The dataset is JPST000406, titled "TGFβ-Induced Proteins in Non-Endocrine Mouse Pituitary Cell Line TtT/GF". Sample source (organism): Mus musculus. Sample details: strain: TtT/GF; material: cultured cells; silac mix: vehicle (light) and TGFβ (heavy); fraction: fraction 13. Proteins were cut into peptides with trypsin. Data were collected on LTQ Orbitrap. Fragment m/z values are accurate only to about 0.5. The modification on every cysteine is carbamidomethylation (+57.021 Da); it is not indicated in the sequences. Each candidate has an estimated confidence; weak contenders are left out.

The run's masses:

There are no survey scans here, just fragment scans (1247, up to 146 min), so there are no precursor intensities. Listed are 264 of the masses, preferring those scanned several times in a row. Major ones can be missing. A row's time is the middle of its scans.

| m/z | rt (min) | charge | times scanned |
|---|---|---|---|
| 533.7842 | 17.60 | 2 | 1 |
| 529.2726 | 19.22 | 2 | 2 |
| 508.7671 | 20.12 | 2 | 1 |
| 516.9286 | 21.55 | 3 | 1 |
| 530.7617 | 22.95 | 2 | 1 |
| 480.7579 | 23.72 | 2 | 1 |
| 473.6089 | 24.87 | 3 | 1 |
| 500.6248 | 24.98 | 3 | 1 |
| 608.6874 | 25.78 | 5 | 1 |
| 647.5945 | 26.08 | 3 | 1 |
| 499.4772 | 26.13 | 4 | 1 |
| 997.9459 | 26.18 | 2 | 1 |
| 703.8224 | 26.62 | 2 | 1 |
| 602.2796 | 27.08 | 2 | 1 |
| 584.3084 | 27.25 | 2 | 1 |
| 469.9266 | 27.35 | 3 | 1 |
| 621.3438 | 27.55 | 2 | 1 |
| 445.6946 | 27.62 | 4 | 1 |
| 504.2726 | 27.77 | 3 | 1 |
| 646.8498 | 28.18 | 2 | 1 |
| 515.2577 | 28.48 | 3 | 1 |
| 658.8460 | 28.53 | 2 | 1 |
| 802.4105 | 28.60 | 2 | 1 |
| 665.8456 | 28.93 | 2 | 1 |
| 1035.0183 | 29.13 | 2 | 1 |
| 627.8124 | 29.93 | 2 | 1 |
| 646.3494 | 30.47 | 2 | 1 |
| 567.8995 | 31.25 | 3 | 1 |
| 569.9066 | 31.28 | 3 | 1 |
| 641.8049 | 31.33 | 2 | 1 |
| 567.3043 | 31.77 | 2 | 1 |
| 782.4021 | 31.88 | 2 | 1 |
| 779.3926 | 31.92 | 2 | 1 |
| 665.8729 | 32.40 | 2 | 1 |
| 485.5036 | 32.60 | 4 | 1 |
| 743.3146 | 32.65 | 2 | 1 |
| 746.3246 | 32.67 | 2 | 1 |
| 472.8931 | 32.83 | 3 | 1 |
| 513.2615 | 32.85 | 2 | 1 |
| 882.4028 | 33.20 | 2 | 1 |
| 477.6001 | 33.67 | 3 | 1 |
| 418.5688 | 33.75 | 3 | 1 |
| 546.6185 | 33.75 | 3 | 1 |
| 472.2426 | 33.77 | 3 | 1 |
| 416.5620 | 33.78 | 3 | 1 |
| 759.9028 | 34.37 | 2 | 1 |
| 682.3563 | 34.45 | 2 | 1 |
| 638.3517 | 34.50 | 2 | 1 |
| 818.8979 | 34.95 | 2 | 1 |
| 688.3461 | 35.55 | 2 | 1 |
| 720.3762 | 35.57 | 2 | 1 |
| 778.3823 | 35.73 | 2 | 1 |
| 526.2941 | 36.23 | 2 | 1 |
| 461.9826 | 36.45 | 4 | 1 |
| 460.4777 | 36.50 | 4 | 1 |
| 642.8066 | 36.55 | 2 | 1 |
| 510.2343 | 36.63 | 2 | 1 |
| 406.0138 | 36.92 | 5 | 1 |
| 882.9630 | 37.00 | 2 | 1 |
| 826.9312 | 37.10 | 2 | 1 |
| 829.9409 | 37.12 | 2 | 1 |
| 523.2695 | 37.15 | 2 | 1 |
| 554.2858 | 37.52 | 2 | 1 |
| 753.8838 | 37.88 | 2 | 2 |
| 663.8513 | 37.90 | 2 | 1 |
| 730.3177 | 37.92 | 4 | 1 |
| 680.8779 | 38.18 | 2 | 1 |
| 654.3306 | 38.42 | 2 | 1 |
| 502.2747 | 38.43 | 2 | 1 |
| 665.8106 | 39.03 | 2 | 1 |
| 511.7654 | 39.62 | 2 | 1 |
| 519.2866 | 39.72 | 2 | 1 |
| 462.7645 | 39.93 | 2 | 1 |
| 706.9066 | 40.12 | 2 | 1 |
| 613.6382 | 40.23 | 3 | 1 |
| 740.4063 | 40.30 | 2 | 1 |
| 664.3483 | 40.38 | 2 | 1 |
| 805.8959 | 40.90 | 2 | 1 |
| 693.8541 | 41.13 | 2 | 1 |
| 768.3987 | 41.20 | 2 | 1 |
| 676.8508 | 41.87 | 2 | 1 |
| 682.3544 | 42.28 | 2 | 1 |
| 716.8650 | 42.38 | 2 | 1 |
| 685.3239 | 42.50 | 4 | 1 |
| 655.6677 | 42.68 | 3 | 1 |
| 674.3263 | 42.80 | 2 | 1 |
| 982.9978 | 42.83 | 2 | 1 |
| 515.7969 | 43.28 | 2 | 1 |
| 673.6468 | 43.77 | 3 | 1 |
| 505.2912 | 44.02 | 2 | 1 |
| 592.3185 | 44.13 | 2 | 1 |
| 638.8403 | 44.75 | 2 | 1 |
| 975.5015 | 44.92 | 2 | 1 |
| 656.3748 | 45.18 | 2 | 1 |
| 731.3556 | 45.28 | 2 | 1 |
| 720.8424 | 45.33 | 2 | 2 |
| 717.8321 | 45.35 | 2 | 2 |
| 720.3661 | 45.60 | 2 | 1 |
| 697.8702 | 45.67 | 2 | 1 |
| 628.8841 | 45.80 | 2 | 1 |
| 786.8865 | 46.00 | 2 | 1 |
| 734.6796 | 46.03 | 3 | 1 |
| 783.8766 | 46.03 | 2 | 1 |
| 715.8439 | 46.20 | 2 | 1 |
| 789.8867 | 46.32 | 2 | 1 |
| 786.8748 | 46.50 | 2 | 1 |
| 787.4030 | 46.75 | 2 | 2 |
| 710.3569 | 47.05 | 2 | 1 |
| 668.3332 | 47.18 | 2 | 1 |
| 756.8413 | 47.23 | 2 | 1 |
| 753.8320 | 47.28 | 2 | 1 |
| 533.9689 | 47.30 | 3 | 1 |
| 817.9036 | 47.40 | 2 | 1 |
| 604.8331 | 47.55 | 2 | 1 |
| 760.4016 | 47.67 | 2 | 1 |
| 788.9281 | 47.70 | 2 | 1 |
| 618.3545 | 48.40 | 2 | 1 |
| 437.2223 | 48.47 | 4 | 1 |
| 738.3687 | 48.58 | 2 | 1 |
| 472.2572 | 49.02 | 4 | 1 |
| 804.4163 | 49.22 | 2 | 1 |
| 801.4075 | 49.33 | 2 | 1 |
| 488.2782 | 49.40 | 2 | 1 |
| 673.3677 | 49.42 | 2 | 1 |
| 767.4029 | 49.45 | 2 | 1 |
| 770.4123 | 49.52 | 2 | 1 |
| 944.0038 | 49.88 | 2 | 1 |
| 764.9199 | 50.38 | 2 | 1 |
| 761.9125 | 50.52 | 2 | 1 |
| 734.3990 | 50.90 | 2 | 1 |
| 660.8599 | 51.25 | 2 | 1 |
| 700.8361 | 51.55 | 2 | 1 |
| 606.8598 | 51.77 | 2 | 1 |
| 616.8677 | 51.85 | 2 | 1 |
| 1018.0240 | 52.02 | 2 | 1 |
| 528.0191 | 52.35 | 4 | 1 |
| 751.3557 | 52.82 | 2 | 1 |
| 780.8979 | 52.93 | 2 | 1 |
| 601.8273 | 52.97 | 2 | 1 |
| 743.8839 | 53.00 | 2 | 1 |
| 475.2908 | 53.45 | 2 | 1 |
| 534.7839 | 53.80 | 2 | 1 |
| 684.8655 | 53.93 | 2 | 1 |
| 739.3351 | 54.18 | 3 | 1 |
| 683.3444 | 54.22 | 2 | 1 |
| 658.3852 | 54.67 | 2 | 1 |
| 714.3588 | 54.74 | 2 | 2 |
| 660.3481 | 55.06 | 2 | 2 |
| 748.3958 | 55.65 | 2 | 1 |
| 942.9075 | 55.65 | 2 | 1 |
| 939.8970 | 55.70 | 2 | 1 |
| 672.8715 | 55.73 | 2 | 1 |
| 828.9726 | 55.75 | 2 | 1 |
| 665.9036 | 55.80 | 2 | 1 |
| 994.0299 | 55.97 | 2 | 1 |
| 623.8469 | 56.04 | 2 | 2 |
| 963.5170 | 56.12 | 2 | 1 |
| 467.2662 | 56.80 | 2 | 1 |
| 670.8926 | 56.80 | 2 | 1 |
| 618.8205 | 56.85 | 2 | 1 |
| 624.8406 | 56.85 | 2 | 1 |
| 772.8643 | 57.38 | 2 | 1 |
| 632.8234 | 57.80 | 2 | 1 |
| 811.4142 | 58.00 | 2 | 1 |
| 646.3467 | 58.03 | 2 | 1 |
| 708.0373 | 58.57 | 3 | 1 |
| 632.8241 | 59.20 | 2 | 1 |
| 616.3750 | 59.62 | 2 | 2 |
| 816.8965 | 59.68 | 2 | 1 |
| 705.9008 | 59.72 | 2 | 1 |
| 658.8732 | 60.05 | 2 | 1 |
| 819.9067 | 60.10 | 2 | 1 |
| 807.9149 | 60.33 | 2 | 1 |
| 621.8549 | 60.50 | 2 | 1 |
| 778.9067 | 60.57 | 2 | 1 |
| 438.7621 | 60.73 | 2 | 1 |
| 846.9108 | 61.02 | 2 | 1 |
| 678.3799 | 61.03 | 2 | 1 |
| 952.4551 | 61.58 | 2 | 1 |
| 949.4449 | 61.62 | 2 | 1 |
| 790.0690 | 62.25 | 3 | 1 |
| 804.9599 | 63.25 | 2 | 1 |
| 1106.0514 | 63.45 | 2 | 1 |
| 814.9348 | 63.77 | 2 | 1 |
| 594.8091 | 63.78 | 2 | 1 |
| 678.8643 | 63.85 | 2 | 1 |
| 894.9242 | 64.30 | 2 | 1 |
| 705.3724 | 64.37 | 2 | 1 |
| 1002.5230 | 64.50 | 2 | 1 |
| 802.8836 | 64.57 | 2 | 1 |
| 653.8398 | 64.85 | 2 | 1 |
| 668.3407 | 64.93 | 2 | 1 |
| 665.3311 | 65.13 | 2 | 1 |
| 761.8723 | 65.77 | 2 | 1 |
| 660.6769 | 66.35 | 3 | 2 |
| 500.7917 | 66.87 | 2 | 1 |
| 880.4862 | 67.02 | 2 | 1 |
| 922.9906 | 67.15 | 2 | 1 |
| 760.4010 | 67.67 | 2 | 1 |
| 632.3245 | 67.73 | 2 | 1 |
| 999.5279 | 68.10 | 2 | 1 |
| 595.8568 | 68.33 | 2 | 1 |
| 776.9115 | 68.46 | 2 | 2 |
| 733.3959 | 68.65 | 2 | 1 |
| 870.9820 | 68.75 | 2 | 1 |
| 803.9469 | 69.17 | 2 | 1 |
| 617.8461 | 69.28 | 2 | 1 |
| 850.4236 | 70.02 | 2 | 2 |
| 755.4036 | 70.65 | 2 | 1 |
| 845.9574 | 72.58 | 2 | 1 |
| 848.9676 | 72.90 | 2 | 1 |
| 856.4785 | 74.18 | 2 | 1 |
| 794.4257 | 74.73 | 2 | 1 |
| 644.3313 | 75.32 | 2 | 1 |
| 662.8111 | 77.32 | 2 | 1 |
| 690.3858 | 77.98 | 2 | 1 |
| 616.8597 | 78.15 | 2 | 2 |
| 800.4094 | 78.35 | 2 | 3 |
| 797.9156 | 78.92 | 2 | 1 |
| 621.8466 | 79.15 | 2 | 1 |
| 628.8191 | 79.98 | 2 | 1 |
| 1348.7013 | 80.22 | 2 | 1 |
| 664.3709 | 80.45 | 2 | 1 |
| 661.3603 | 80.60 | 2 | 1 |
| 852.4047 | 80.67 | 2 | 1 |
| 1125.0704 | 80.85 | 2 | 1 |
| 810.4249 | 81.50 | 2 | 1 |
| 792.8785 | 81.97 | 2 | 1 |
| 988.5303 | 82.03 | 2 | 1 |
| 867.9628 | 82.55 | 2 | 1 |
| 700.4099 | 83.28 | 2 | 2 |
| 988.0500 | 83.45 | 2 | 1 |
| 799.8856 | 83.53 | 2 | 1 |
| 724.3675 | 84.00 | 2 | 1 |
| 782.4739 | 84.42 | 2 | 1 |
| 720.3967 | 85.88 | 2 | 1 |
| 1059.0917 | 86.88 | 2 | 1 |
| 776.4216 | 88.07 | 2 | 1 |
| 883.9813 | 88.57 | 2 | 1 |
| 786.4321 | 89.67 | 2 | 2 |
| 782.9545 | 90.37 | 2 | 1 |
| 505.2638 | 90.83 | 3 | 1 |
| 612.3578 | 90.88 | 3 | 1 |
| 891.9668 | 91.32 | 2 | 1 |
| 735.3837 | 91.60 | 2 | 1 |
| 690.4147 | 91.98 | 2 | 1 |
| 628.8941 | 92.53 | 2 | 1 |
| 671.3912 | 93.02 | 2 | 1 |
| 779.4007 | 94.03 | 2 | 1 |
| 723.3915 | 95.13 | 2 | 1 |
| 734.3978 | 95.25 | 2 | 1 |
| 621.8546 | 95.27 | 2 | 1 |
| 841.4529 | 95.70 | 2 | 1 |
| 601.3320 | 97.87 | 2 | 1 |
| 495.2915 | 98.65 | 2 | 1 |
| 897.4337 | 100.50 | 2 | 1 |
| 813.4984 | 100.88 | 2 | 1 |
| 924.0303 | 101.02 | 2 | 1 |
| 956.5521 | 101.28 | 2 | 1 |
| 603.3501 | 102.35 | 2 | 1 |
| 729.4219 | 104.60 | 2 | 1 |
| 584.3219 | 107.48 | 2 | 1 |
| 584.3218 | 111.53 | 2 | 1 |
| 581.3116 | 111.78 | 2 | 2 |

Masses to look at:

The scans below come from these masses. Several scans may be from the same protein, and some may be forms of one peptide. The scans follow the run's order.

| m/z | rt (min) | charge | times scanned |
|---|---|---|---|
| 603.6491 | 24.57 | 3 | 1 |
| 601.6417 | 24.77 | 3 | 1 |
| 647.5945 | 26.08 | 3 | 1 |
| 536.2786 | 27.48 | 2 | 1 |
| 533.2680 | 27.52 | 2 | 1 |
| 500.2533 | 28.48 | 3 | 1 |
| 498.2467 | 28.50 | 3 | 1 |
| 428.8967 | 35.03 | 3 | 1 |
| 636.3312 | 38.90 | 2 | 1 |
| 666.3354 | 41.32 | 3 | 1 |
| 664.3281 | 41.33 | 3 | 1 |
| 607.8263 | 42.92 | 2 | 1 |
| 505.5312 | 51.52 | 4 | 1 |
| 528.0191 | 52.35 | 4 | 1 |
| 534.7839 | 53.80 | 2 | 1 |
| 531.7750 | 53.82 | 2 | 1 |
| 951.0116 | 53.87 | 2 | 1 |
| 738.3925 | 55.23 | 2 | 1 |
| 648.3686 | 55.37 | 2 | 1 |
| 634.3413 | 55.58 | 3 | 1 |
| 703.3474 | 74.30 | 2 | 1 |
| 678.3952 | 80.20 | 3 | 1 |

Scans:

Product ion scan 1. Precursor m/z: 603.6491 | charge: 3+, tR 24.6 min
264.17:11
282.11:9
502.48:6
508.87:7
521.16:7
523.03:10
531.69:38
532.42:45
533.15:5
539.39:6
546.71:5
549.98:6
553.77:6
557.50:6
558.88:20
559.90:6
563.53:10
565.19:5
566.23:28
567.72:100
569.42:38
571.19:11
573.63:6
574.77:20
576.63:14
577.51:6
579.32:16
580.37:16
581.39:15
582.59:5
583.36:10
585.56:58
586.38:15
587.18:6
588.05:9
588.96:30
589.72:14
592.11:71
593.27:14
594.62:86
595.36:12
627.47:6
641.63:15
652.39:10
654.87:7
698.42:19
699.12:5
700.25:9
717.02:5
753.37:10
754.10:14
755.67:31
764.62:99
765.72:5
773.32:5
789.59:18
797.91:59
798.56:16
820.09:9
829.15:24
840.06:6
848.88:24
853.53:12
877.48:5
Top candidate: LTAQNHQNLHIQEEK(+6.02)
Certainty: 99%
Close rivals: none in contention
Fragment assignments: 264.17 -> y2-18, 282.11 -> y2, 532.42 -> y13^3, 539.39 -> y4, 566.23 -> y14^3, 579.32 -> b10^2, 641.63 -> y10^2, 652.39 -> y5, 698.42 -> y11^2, 700.25 -> b12^2, 764.62 -> b13^2, 789.59 -> y6 or y13-17^2, 797.91 -> y13^2, 820.09 -> b14-18^2, 829.15 -> b14^2, 848.88 -> y14^2

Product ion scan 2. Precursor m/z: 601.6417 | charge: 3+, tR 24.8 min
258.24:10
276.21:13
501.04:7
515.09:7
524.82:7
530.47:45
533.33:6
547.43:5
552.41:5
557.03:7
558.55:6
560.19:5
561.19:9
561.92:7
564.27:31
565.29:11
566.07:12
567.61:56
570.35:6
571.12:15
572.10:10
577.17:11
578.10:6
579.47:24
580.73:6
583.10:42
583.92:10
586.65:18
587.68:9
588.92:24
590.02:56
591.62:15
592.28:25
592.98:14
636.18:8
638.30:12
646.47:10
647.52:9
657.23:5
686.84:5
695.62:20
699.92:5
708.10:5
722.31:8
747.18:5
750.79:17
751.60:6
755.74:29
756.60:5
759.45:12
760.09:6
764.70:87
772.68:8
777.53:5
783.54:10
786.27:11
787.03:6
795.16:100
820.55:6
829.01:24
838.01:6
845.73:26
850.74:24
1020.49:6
Compared with scan 1, the neutral mass is about 6.02 Da lighter. Recurring here: that scan's b10^2, b12^2, b13^2 and b14^2. Shifted by that mass, divided by the ion's charge: scan 1's y2 to 276.21, y4 to 533.33, y5 to 646.47, y10^2 to 638.30, y11^2 to 695.62.
Top candidate: LTAQNHQNLHIQEEK
Certainty: 99%
Close rivals: none in contention
Fragment assignments: 258.24 -> a3 or y2-18, 276.21 -> y2, 530.47 -> y13^3, 533.33 -> y4, 564.27 -> y14^3, 579.47 -> b10^2, 638.30 -> y10^2, 646.47 -> y5, 695.62 -> y11^2, 699.92 -> b12^2, 759.45 -> y12^2, 764.70 -> b13^2, 783.54 -> y6, 795.16 -> y13^2, 829.01 -> b14^2, 845.73 -> y14^2, 1020.49 -> b9

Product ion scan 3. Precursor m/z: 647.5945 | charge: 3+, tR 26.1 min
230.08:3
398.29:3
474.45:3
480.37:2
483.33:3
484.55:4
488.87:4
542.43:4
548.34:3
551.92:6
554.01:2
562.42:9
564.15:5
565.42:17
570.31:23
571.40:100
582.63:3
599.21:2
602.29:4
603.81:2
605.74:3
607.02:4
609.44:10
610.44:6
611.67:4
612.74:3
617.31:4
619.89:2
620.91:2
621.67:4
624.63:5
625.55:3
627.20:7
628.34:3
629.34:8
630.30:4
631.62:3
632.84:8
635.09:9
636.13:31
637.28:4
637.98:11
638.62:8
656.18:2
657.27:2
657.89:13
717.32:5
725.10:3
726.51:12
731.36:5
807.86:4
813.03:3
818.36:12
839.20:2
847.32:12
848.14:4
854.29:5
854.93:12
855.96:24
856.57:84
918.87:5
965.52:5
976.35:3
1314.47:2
Top candidate: NDPYHPDHFSCSNCGK(+6.02)
Certainty: 99%
Close rivals: none in contention
Fragment assignments: 230.08 -> b2, 483.33 -> y8^2, 488.87 -> b8^2, 551.92 -> y9^2, 562.42 -> b9^2, 565.42 -> y14-18^3, 571.40 -> y5, 609.44 -> y10^2, 627.20 -> b5, 628.34 -> b5+i, 657.89 -> y11^2, 726.51 -> y12^2, 731.36 -> y6, 807.86 -> y13^2, 818.36 -> y7, 847.32 -> y14-18^2, 856.57 -> y14^2, 965.52 -> y8, 976.35 -> b8, 1314.47 -> y11

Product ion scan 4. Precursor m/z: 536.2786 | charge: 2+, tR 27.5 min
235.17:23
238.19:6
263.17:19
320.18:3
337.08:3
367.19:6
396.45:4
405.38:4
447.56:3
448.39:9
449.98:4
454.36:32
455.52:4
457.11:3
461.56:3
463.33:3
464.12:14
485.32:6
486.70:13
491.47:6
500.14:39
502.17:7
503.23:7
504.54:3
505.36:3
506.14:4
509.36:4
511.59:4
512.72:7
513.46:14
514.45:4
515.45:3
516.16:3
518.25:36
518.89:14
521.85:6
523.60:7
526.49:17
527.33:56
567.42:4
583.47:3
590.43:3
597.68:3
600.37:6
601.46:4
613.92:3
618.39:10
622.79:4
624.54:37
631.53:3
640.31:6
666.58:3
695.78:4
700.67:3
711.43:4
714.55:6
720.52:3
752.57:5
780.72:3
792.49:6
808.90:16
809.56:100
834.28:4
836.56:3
Top candidate: VYGQGLSEGR(+6.02)
Certainty: 99%
Close rivals: none in contention
Fragment assignments: 235.17 -> a2, 238.19 -> y2, 263.17 -> b2, 320.18 -> b3, 367.19 -> y3, 448.39 -> b4, 454.36 -> y4, 455.52 -> y4+i, 486.70 -> y9^2, 527.33 -> precursor-18^2, 567.42 -> y5, 600.37 -> b6-18, 618.39 -> b6, 624.54 -> y6, 752.57 -> y7, 792.49 -> y8-17, 809.56 -> y8

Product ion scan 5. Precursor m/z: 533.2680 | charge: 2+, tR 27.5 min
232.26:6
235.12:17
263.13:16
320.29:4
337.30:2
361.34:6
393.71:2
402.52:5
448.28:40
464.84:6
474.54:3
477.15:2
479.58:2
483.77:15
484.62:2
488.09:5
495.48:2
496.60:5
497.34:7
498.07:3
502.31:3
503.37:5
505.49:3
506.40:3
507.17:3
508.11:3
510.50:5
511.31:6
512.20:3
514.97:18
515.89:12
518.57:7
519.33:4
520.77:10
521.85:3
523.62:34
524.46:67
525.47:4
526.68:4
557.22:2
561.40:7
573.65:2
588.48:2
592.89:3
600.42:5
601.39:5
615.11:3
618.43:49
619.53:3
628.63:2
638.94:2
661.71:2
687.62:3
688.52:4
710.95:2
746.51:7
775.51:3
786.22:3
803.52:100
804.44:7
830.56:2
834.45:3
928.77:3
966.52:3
Relative to scan 4, the neutral mass is about 6.02 Da lighter. Shared peaks include scan 4's b2 and b3. Moved by the same mass: scan 4's y2 to 232.26, y3 to 361.34, y5 to 561.40, y6 to 618.43, y7 to 746.51.
Top candidate: VYGQGLSEGR
Certainty: 99%
Close rivals: none in contention
Fragment assignments: 232.26 -> y2, 235.12 -> a2, 263.13 -> b2, 320.29 -> b3, 361.34 -> y3, 448.28 -> y4 or b4, 483.77 -> y9^2, 505.49 -> b5, 524.46 -> precursor-18^2, 561.40 -> y5, 618.43 -> y6, 619.53 -> y6+i, 688.52 -> b7-17, 746.51 -> y7, 803.52 -> y8, 804.44 -> y8+i, 834.45 -> b8, 966.52 -> y9

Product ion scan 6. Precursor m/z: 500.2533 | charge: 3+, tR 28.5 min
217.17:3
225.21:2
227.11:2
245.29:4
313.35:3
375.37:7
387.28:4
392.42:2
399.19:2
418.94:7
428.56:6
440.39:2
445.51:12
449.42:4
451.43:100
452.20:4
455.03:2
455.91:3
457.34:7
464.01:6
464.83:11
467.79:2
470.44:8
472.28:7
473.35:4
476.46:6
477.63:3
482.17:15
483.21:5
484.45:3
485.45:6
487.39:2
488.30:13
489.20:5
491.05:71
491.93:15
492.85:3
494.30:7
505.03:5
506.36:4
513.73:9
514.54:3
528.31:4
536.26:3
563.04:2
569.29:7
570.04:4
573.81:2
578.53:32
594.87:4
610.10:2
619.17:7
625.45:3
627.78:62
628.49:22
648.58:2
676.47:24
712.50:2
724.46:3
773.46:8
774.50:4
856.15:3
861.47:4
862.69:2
Top candidate: FPVEENASHLHGR(+6.02)
Certainty: 99%
Close rivals: none in contention
Fragment assignments: 217.17 -> a2, 375.37 -> y3, 451.43 -> y12^3, 488.30 -> y4, 489.20 -> y4+i, 513.73 -> y9^2, 578.53 -> y10^2, 625.45 -> y5, 627.78 -> y11^2, 676.47 -> y12^2, 712.50 -> y6

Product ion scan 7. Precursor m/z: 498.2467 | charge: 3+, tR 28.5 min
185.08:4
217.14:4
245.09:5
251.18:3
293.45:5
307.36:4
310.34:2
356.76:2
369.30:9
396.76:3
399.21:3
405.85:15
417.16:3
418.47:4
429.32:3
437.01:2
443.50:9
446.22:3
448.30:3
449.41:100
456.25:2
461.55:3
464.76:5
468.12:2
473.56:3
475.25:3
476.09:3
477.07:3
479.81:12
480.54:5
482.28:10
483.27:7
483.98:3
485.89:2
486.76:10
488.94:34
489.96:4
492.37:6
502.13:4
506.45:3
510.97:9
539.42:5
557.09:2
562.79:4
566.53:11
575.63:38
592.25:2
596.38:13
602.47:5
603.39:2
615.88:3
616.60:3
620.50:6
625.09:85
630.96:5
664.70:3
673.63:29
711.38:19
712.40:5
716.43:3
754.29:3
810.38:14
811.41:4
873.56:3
Compared with scan 6, the neutral mass is about 6.02 Da lighter. Moved by the same mass, divided by the ion's charge: scan 6's y3 to 369.30, y4 to 482.28, y9^2 to 510.97, y10^2 to 575.63, y11^2 to 625.09.
Top candidate: FPVEENASHLHGR
Certainty: 99%
Close rivals: none in contention
Fragment assignments: 217.14 -> a2, 245.09 -> b2, 369.30 -> y3, 449.41 -> y12^3, 482.28 -> y4, 510.97 -> y9^2, 566.53 -> y10-18^2, 575.63 -> y10^2, 625.09 -> y11^2, 673.63 -> y12^2, 716.43 -> b6

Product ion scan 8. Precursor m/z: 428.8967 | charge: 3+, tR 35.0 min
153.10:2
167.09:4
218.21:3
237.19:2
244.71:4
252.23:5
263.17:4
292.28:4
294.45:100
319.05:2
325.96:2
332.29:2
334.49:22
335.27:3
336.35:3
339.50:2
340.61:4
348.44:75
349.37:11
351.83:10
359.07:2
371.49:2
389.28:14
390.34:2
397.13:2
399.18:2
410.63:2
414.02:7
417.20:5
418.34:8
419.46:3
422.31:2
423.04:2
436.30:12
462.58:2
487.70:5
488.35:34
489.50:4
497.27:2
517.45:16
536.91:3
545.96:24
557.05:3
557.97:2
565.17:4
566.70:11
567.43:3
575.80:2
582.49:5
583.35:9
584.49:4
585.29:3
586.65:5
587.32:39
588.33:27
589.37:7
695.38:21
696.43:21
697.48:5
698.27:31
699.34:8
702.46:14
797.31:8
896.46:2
Top candidate: TSLSTPDFSVPK(+6.02)
Certainty: 90%
Close rivals: none in contention
Fragment assignments: 153.10 -> y1, 294.45 -> b6^2, 332.29 -> y3-17, 351.83 -> b7^2, 389.28 -> b4, 390.34 -> b4+i, 418.34 -> y4-18, 436.30 -> y4, 566.70 -> b11^2, 583.35 -> y5, 584.49 -> y5+i, 587.32 -> b6, 698.27 -> y6, 699.34 -> y6+i, 702.46 -> b7, 896.46 -> y8

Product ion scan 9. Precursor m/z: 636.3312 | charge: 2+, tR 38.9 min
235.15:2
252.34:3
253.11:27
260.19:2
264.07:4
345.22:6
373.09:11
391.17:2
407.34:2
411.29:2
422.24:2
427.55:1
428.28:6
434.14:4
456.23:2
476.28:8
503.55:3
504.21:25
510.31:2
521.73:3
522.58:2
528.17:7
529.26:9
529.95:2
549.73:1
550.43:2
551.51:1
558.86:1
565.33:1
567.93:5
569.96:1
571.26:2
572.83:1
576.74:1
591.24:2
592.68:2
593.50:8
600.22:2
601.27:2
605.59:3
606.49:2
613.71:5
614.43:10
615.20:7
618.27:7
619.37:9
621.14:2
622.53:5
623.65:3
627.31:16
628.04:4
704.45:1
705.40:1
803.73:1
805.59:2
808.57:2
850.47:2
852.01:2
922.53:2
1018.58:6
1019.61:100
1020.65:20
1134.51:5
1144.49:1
Top candidate: HDPGGWTVIQR(+6.02)
Certainty: 99%
Close rivals: none in contention
Fragment assignments: 253.11 -> b2, 422.24 -> y3, 504.21 -> y4-17, 510.31 -> y9^2, 567.93 -> y10^2, 622.53 -> y5, 627.31 -> precursor-18^2, 850.47 -> b8, 922.53 -> y8, 1019.61 -> y9, 1020.65 -> y9+i, 1134.51 -> y10

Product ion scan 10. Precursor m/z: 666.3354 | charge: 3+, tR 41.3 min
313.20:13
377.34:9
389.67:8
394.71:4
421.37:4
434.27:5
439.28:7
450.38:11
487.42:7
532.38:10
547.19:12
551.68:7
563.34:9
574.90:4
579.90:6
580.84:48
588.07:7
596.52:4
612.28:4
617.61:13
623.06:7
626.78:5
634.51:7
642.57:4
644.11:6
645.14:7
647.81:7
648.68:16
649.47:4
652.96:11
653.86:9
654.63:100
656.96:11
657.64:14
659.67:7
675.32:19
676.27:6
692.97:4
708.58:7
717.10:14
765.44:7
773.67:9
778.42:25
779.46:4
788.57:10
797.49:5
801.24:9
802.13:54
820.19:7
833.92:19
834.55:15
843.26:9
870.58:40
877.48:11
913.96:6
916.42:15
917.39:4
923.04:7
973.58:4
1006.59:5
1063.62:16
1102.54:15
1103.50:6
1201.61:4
Top candidate: EQHGLQLQGEVSQLHCK(+6.02)
Certainty: 99%
Close rivals: none in contention
Fragment assignments: 313.20 -> y2, 434.27 -> b4-18, 439.28 -> y7^2, 450.38 -> y3, 532.38 -> y9^2, 563.34 -> y4, 580.84 -> y15^3, 596.52 -> y10^2, 652.96 -> y11^2, 675.32 -> b6-18, 717.10 -> y12^2, 773.67 -> y13^2, 778.42 -> y6, 779.46 -> y6+i, 802.13 -> y14^2, 833.92 -> b15-18^2, 843.26 -> b15^2, 870.58 -> y15^2, 877.48 -> y7, 913.96 -> b16-18^2, 923.04 -> b16^2, 973.58 -> b9-18, 1006.59 -> y8, 1063.62 -> y9, 1102.54 -> b10-18, 1201.61 -> b11-18

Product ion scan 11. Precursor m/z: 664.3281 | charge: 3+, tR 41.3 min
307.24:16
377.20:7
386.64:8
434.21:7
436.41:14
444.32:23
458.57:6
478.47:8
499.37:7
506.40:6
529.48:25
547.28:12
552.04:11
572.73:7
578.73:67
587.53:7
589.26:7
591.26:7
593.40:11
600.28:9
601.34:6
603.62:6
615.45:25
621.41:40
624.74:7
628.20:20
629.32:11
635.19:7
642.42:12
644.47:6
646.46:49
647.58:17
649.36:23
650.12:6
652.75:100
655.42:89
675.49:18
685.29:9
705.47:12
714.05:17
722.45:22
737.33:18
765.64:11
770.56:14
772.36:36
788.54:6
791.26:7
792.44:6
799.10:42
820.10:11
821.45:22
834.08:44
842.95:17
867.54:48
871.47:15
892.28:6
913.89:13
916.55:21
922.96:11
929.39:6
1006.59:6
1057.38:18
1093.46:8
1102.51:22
Against scan 10, the neutral mass is about 6.02 Da lighter. The peaks in common include scan 10's b15^2. Moved by the same mass, divided by the ion's charge: scan 10's y2 to 307.24, y3 to 444.32, y6 to 772.36, y7 to 871.47, y7^2 to 436.41.
Top candidate: EQHGLQLQGEVSQLHCK
Certainty: 99%
Close rivals: none in contention
Fragment assignments: 307.24 -> y2, 377.20 -> b3-18, 434.21 -> b4-18, 436.41 -> y7^2, 444.32 -> y3, 529.48 -> y9^2, 547.28 -> b5-18, 552.04 -> b10-18^2, 578.73 -> y15^3, 593.40 -> y10^2, 621.41 -> y16^3, 675.49 -> b6-18, 685.29 -> y5, 714.05 -> y12^2, 765.64 -> b14-18^2, 770.56 -> y13^2, 772.36 -> y6, 788.54 -> b7-18, 799.10 -> y14^2, 834.08 -> b15-18^2, 842.95 -> b15^2, 867.54 -> y15^2, 871.47 -> y7, 916.55 -> b8-18, 1057.38 -> y9, 1102.51 -> b10-18

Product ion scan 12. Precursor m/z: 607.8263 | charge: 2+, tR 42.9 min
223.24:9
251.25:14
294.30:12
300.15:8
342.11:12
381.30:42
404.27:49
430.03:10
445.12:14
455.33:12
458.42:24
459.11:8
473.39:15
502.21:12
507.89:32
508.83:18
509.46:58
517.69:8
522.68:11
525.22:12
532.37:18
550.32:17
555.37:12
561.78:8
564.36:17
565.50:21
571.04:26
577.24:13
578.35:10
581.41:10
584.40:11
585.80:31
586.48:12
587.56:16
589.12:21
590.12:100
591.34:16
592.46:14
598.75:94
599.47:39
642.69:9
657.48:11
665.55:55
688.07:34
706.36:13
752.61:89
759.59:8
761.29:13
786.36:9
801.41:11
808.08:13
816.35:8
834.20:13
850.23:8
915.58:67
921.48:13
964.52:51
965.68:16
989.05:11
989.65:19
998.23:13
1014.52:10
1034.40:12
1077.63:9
Top candidate: EAVYSGVQSLR(+6.02)
Certainty: 99%
Close rivals: none in contention
Fragment assignments: 294.30 -> y2, 300.15 -> b3, 381.30 -> y3, 458.42 -> y8^2, 507.89 -> y9^2, 509.46 -> y4, 532.37 -> b5-18, 550.32 -> b5, 598.75 -> precursor-18^2, 665.55 -> y6, 706.36 -> b7, 752.61 -> y7, 816.35 -> b8-18, 915.58 -> y8, 921.48 -> b9, 1014.52 -> y9, 1034.40 -> b10

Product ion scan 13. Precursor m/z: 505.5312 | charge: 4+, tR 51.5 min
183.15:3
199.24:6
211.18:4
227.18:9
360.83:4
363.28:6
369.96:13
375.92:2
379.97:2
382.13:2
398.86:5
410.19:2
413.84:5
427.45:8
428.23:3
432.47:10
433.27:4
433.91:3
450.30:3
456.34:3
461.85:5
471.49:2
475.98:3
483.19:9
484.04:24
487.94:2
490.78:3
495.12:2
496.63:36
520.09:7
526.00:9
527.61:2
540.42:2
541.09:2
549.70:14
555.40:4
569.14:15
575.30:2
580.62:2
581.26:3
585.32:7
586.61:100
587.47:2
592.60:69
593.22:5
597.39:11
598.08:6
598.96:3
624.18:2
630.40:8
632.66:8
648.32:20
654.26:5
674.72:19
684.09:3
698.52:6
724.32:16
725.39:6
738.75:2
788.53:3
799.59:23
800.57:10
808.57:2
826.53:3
Top candidate: LLEAQVATGGIIDPVHSHR(+6.02)
Certainty: 99%
Close rivals: none in contention
Fragment assignments: 199.24 -> a2, 227.18 -> b2, 369.96 -> y6^2, 432.47 -> y12^3, 484.04 -> y8^2, 540.42 -> y9^2, 555.40 -> b5, 569.14 -> y10^2, 592.60 -> y17-18^3, 597.39 -> y11^2, 632.66 -> b13-18^2, 648.32 -> y12^2, 654.26 -> b6, 826.53 -> b8

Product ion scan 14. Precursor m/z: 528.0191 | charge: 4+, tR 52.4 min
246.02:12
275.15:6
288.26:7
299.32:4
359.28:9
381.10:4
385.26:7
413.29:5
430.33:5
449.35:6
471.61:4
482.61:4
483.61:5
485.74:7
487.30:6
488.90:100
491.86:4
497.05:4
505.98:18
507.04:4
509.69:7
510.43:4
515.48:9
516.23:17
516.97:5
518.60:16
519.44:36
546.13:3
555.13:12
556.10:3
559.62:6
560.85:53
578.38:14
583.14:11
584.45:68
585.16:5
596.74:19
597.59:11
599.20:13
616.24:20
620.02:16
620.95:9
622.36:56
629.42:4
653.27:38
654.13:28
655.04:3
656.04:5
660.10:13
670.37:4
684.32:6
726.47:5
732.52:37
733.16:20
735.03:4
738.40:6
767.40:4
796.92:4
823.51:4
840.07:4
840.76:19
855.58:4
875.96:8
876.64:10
Top candidate: MNLASEPQEVLHIGSAHNR(+6.02)
Certainty: 99%
Close rivals: none in contention
Fragment assignments: 246.02 -> b2, 359.28 -> b3, 430.33 -> b4, 488.90 -> y13^3, 505.98 -> y9^2, 560.85 -> y15^3, 584.45 -> y16^3, 620.02 -> y11^2, 622.36 -> y17^3, 660.10 -> y18^3, 732.52 -> y13^2, 796.92 -> y14^2, 840.76 -> y15^2, 875.96 -> y16^2

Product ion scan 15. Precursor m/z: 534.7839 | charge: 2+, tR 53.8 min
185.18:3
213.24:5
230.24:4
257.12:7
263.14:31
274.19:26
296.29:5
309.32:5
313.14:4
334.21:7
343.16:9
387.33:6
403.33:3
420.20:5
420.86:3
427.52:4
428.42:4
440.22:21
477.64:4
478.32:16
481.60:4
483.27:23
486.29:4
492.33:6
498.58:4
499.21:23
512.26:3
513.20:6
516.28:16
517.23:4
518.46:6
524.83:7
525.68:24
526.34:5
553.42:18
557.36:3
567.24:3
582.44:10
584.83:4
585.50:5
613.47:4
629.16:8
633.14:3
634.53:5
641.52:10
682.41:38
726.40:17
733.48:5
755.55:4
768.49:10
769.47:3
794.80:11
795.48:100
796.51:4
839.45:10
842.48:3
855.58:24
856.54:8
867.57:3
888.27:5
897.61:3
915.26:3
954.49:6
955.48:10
Top candidate: ICLEIMQR(+6.02)
Certainty: 99%
Close rivals: none in contention
Fragment assignments: 274.19 -> b2, 309.32 -> y2, 387.33 -> b3, 440.22 -> y3, 478.32 -> y7^2, 516.28 -> b4, 517.23 -> b4+i, 525.68 -> precursor-18^2, 553.42 -> y4, 682.41 -> y5, 795.48 -> y6, 796.51 -> y6+i, 955.48 -> y7

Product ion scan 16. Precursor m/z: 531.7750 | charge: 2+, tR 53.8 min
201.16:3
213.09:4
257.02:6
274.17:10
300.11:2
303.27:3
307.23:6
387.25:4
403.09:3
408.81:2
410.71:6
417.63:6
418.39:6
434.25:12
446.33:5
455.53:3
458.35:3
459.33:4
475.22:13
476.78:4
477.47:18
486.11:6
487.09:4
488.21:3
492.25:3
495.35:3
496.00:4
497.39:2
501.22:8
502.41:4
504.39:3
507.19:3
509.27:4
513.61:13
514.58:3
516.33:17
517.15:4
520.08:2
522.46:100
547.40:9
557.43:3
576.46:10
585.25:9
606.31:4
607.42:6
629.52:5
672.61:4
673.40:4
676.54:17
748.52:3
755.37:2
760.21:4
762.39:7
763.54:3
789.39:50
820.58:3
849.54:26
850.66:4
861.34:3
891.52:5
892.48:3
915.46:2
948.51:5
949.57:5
Against scan 15, the neutral mass is about 6.02 Da lighter. The peaks in common include scan 15's b2, b3 and b4. Moved by the same mass: scan 15's y2 to 303.27, y3 to 434.25, y4 to 547.40, y5 to 676.54, y6 to 789.39.
Top candidate: ICLEIMQR
Certainty: 99%
Close rivals: none in contention
Fragment assignments: 274.17 -> b2, 303.27 -> y2, 387.25 -> b3, 434.25 -> y3, 475.22 -> y7^2, 516.33 -> b4, 517.15 -> b4+i, 522.46 -> precursor-18^2, 547.40 -> y4, 629.52 -> b5, 676.54 -> y5, 789.39 -> y6

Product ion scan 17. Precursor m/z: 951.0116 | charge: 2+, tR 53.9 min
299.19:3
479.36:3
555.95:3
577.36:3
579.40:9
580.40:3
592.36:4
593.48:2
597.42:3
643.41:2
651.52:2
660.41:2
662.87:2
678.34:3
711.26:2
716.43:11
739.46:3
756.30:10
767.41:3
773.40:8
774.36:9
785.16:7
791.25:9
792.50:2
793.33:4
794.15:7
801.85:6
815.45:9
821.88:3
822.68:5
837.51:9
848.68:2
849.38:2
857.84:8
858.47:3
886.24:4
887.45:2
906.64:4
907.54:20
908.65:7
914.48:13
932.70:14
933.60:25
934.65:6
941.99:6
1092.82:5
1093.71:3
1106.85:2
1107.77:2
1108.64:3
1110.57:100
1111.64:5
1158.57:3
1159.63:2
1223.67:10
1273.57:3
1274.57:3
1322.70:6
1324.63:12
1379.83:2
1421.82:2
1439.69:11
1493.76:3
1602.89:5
Top candidate: NLAYDTLPVVVHGNGPTK(+6.02)
Certainty: 99%
Close rivals: none in contention
Fragment assignments: 299.19 -> b3, 555.95 -> y11^2, 577.36 -> b5, 579.40 -> y6, 580.40 -> y6+i, 660.41 -> b6-18, 678.34 -> b6, 716.43 -> y7, 773.40 -> b7-18, 774.36 -> b7-17, 791.25 -> b7, 815.45 -> y8, 837.51 -> y16^2, 914.48 -> y9, 941.99 -> precursor-18^2, 1110.57 -> y11, 1111.64 -> y11+i, 1223.67 -> y12, 1322.70 -> b12, 1324.63 -> y13, 1379.83 -> b13, 1421.82 -> y14-18, 1439.69 -> y14, 1493.76 -> b14, 1602.89 -> y15

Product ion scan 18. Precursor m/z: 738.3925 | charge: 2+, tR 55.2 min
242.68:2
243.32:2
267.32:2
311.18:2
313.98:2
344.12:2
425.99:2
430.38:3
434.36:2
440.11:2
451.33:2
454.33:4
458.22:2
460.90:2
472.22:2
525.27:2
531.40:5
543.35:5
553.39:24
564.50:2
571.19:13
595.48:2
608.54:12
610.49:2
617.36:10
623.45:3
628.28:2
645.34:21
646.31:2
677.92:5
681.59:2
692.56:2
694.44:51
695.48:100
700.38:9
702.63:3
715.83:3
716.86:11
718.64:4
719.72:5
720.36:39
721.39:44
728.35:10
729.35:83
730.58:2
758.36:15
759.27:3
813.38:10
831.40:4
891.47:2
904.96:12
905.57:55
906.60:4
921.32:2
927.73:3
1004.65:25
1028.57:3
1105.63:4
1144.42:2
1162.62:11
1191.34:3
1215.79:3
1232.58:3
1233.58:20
Top candidate: LEAGTVFINTYNK(+6.02)
Certainty: 99%
Close rivals: none in contention
Fragment assignments: 267.32 -> y2, 430.38 -> y3, 454.33 -> b5-18, 472.22 -> b5, 531.40 -> y4, 543.35 -> a6, 553.39 -> b6-18 or y9^2, 571.19 -> b6, 608.54 -> y11-18^2, 617.36 -> y11^2, 628.28 -> y5-17, 645.34 -> y5, 646.31 -> y5+i, 700.38 -> b7-18, 729.35 -> precursor-18^2, 758.36 -> y6, 759.27 -> y6+i, 813.38 -> b8-18, 831.40 -> b8, 905.57 -> y7, 906.60 -> y7+i, 1004.65 -> y8, 1028.57 -> b10-18, 1105.63 -> y9, 1162.62 -> y10, 1215.79 -> y11-18, 1233.58 -> y11

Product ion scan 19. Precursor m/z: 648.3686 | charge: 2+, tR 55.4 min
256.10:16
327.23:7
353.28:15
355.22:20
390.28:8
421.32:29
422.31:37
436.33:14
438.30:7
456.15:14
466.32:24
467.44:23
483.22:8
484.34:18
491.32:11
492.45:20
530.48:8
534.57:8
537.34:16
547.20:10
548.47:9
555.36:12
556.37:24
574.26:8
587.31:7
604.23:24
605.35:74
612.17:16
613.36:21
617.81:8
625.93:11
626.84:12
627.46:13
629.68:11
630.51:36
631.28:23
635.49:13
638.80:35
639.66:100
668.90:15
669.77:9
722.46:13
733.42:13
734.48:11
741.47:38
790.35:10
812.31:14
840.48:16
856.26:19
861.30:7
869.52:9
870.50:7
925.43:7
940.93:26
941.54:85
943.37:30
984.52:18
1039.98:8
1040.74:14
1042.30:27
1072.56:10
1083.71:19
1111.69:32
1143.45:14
Top candidate: AIAVTVQEMVTK(+6.02)
Certainty: 99%
Close rivals: none in contention
Fragment assignments: 256.10 -> b3, 327.23 -> a4, 353.28 -> y3, 355.22 -> b4, 438.30 -> b5-18, 466.32 -> y4-18, 484.34 -> y4, 537.34 -> b6-18, 555.36 -> b6, 556.37 -> y10^2, 613.36 -> y5, 639.66 -> precursor-18^2, 741.47 -> y6, 840.48 -> y7, 925.43 -> b9-18, 941.54 -> y8, 943.37 -> b9, 1040.74 -> y9, 1111.69 -> y10

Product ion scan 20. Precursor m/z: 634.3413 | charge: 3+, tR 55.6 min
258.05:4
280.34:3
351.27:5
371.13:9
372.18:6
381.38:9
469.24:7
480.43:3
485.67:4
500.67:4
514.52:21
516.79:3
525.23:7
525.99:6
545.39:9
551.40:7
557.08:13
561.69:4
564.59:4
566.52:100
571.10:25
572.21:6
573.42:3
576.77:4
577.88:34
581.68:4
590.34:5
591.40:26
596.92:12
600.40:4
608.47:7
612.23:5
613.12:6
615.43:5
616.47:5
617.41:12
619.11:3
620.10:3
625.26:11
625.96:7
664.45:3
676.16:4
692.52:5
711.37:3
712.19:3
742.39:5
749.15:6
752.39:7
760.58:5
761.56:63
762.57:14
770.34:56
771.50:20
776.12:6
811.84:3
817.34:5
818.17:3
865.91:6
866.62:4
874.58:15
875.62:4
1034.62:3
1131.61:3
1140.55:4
Top candidate: LGPHIDHPCLPLAEAVR(+6.02)
Certainty: 99%
Close rivals: none in contention
Fragment assignments: 280.34 -> y2, 351.27 -> y3, 480.43 -> y4, 514.52 -> b9^2, 545.39 -> y14^3, 551.40 -> y5, 566.52 -> y10^2, 571.10 -> b10^2, 577.88 -> y15^3, 596.92 -> y16^3, 615.43 -> b6-18, 664.45 -> y6, 692.52 -> y12^2, 711.37 -> b13^2, 749.15 -> y13^2, 752.39 -> b7-18, 761.56 -> y7, 762.57 -> y7+i, 770.34 -> b7, 771.50 -> b7+i, 776.12 -> b14^2, 874.58 -> y8, 875.62 -> y8+i, 1034.62 -> y9, 1131.61 -> y10, 1140.55 -> b10

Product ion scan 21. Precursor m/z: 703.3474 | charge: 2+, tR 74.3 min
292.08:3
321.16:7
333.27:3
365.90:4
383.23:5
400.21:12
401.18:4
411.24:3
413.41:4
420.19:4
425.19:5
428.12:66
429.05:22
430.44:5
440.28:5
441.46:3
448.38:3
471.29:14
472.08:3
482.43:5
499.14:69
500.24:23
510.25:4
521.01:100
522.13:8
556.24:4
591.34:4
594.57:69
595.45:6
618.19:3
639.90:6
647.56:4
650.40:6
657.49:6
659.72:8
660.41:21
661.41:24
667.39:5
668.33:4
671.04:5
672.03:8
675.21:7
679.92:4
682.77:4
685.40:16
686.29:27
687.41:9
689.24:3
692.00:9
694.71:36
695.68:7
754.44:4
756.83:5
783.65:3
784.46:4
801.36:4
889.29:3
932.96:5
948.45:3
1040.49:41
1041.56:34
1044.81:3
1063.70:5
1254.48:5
Top candidate: AFFPCFDTPAVK(+6.02)
Certainty: 95%
Close rivals: none in contention
Fragment assignments: 420.19 -> y4, 521.01 -> y9^2, 594.57 -> y10^2, 694.71 -> precursor-18^2, 1040.49 -> y9, 1041.56 -> y9+i

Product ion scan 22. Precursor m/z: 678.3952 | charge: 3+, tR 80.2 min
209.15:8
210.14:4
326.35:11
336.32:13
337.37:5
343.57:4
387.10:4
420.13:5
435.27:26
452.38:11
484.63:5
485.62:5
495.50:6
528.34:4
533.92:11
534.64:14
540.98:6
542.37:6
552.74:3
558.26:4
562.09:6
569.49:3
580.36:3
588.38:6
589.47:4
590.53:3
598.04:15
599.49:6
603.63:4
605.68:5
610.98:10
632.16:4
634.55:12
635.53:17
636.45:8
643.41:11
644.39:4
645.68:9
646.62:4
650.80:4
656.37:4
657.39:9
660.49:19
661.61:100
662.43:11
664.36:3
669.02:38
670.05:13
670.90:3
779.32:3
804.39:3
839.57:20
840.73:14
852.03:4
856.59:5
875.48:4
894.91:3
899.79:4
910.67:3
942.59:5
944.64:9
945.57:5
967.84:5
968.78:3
Top candidate: IQTK(+6.02)IK(+6.02)DLLQQMEEGLK(+6.02)
Certainty: 90%
Close rivals: none in contention
Fragment assignments: 326.35 -> b3-17, 435.27 -> y4-17, 452.38 -> y4, 661.61 -> b11^2, 839.57 -> b7, 840.73 -> b7+i

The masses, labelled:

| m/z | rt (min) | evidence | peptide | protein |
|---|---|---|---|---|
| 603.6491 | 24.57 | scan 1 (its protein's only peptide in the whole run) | LTAQNHQNLHIQEEK(+6.02) | Dnttip2 (rests on one peptide) |
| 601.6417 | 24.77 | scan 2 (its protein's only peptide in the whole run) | LTAQNHQNLHIQEEK | Dnttip2 (rests on one peptide) |
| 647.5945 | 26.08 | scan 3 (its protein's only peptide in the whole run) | NDPYHPDHFSCSNCGK(+6.02) | Lims2 (rests on one peptide) |
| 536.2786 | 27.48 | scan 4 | VYGQGLSEGR(+6.02) | Flnb |
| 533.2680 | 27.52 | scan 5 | VYGQGLSEGR | Flnb |
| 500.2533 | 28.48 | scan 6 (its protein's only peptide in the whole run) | FPVEENASHLHGR(+6.02) | Ferry3 (rests on one peptide) |
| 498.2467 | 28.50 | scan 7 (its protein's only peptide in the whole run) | FPVEENASHLHGR | Ferry3 (rests on one peptide) |
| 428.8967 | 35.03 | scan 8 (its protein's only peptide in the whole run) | TSLSTPDFSVPK(+6.02) | Sycp2 (rests on one peptide) |
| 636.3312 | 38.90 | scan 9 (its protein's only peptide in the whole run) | HDPGGWTVIQR(+6.02) | Angptl2 (rests on one peptide) |
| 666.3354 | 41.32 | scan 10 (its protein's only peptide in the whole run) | EQHGLQLQGEVSQLHCK(+6.02) | Eea1 (rests on one peptide) |
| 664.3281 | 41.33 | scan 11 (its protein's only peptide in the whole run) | EQHGLQLQGEVSQLHCK | Eea1 (rests on one peptide) |
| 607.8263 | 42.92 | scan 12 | EAVYSGVQSLR(+6.02) | Zc3hav1 |
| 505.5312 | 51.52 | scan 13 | LLEAQVATGGIIDPVHSHR(+6.02) | Plec |
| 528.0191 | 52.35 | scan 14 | MNLASEPQEVLHIGSAHNR(+6.02) | Pdlim1 |
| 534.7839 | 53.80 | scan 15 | ICLEIMQR(+6.02) | Hdlbp |
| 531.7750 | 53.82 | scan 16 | ICLEIMQR | Hdlbp |
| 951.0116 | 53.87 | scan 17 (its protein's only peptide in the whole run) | NLAYDTLPVVVHGNGPTK(+6.02) | Plod1 (rests on one peptide) |
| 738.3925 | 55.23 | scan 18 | LEAGTVFINTYNK(+6.02) | Aldh1l2 |
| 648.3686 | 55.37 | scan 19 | AIAVTVQEMVTK(+6.02) | Tln1 |
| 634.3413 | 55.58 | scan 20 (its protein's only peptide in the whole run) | LGPHIDHPCLPLAEAVR(+6.02) | Trim56 (rests on one peptide) |
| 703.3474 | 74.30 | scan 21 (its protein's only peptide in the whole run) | AFFPCFDTPAVK(+6.02) | Rnpep (rests on one peptide) |
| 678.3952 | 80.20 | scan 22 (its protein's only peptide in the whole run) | IQTK(+6.02)IK(+6.02)DLLQQMEEGLK(+6.02) | Lancl2 (rests on one peptide) |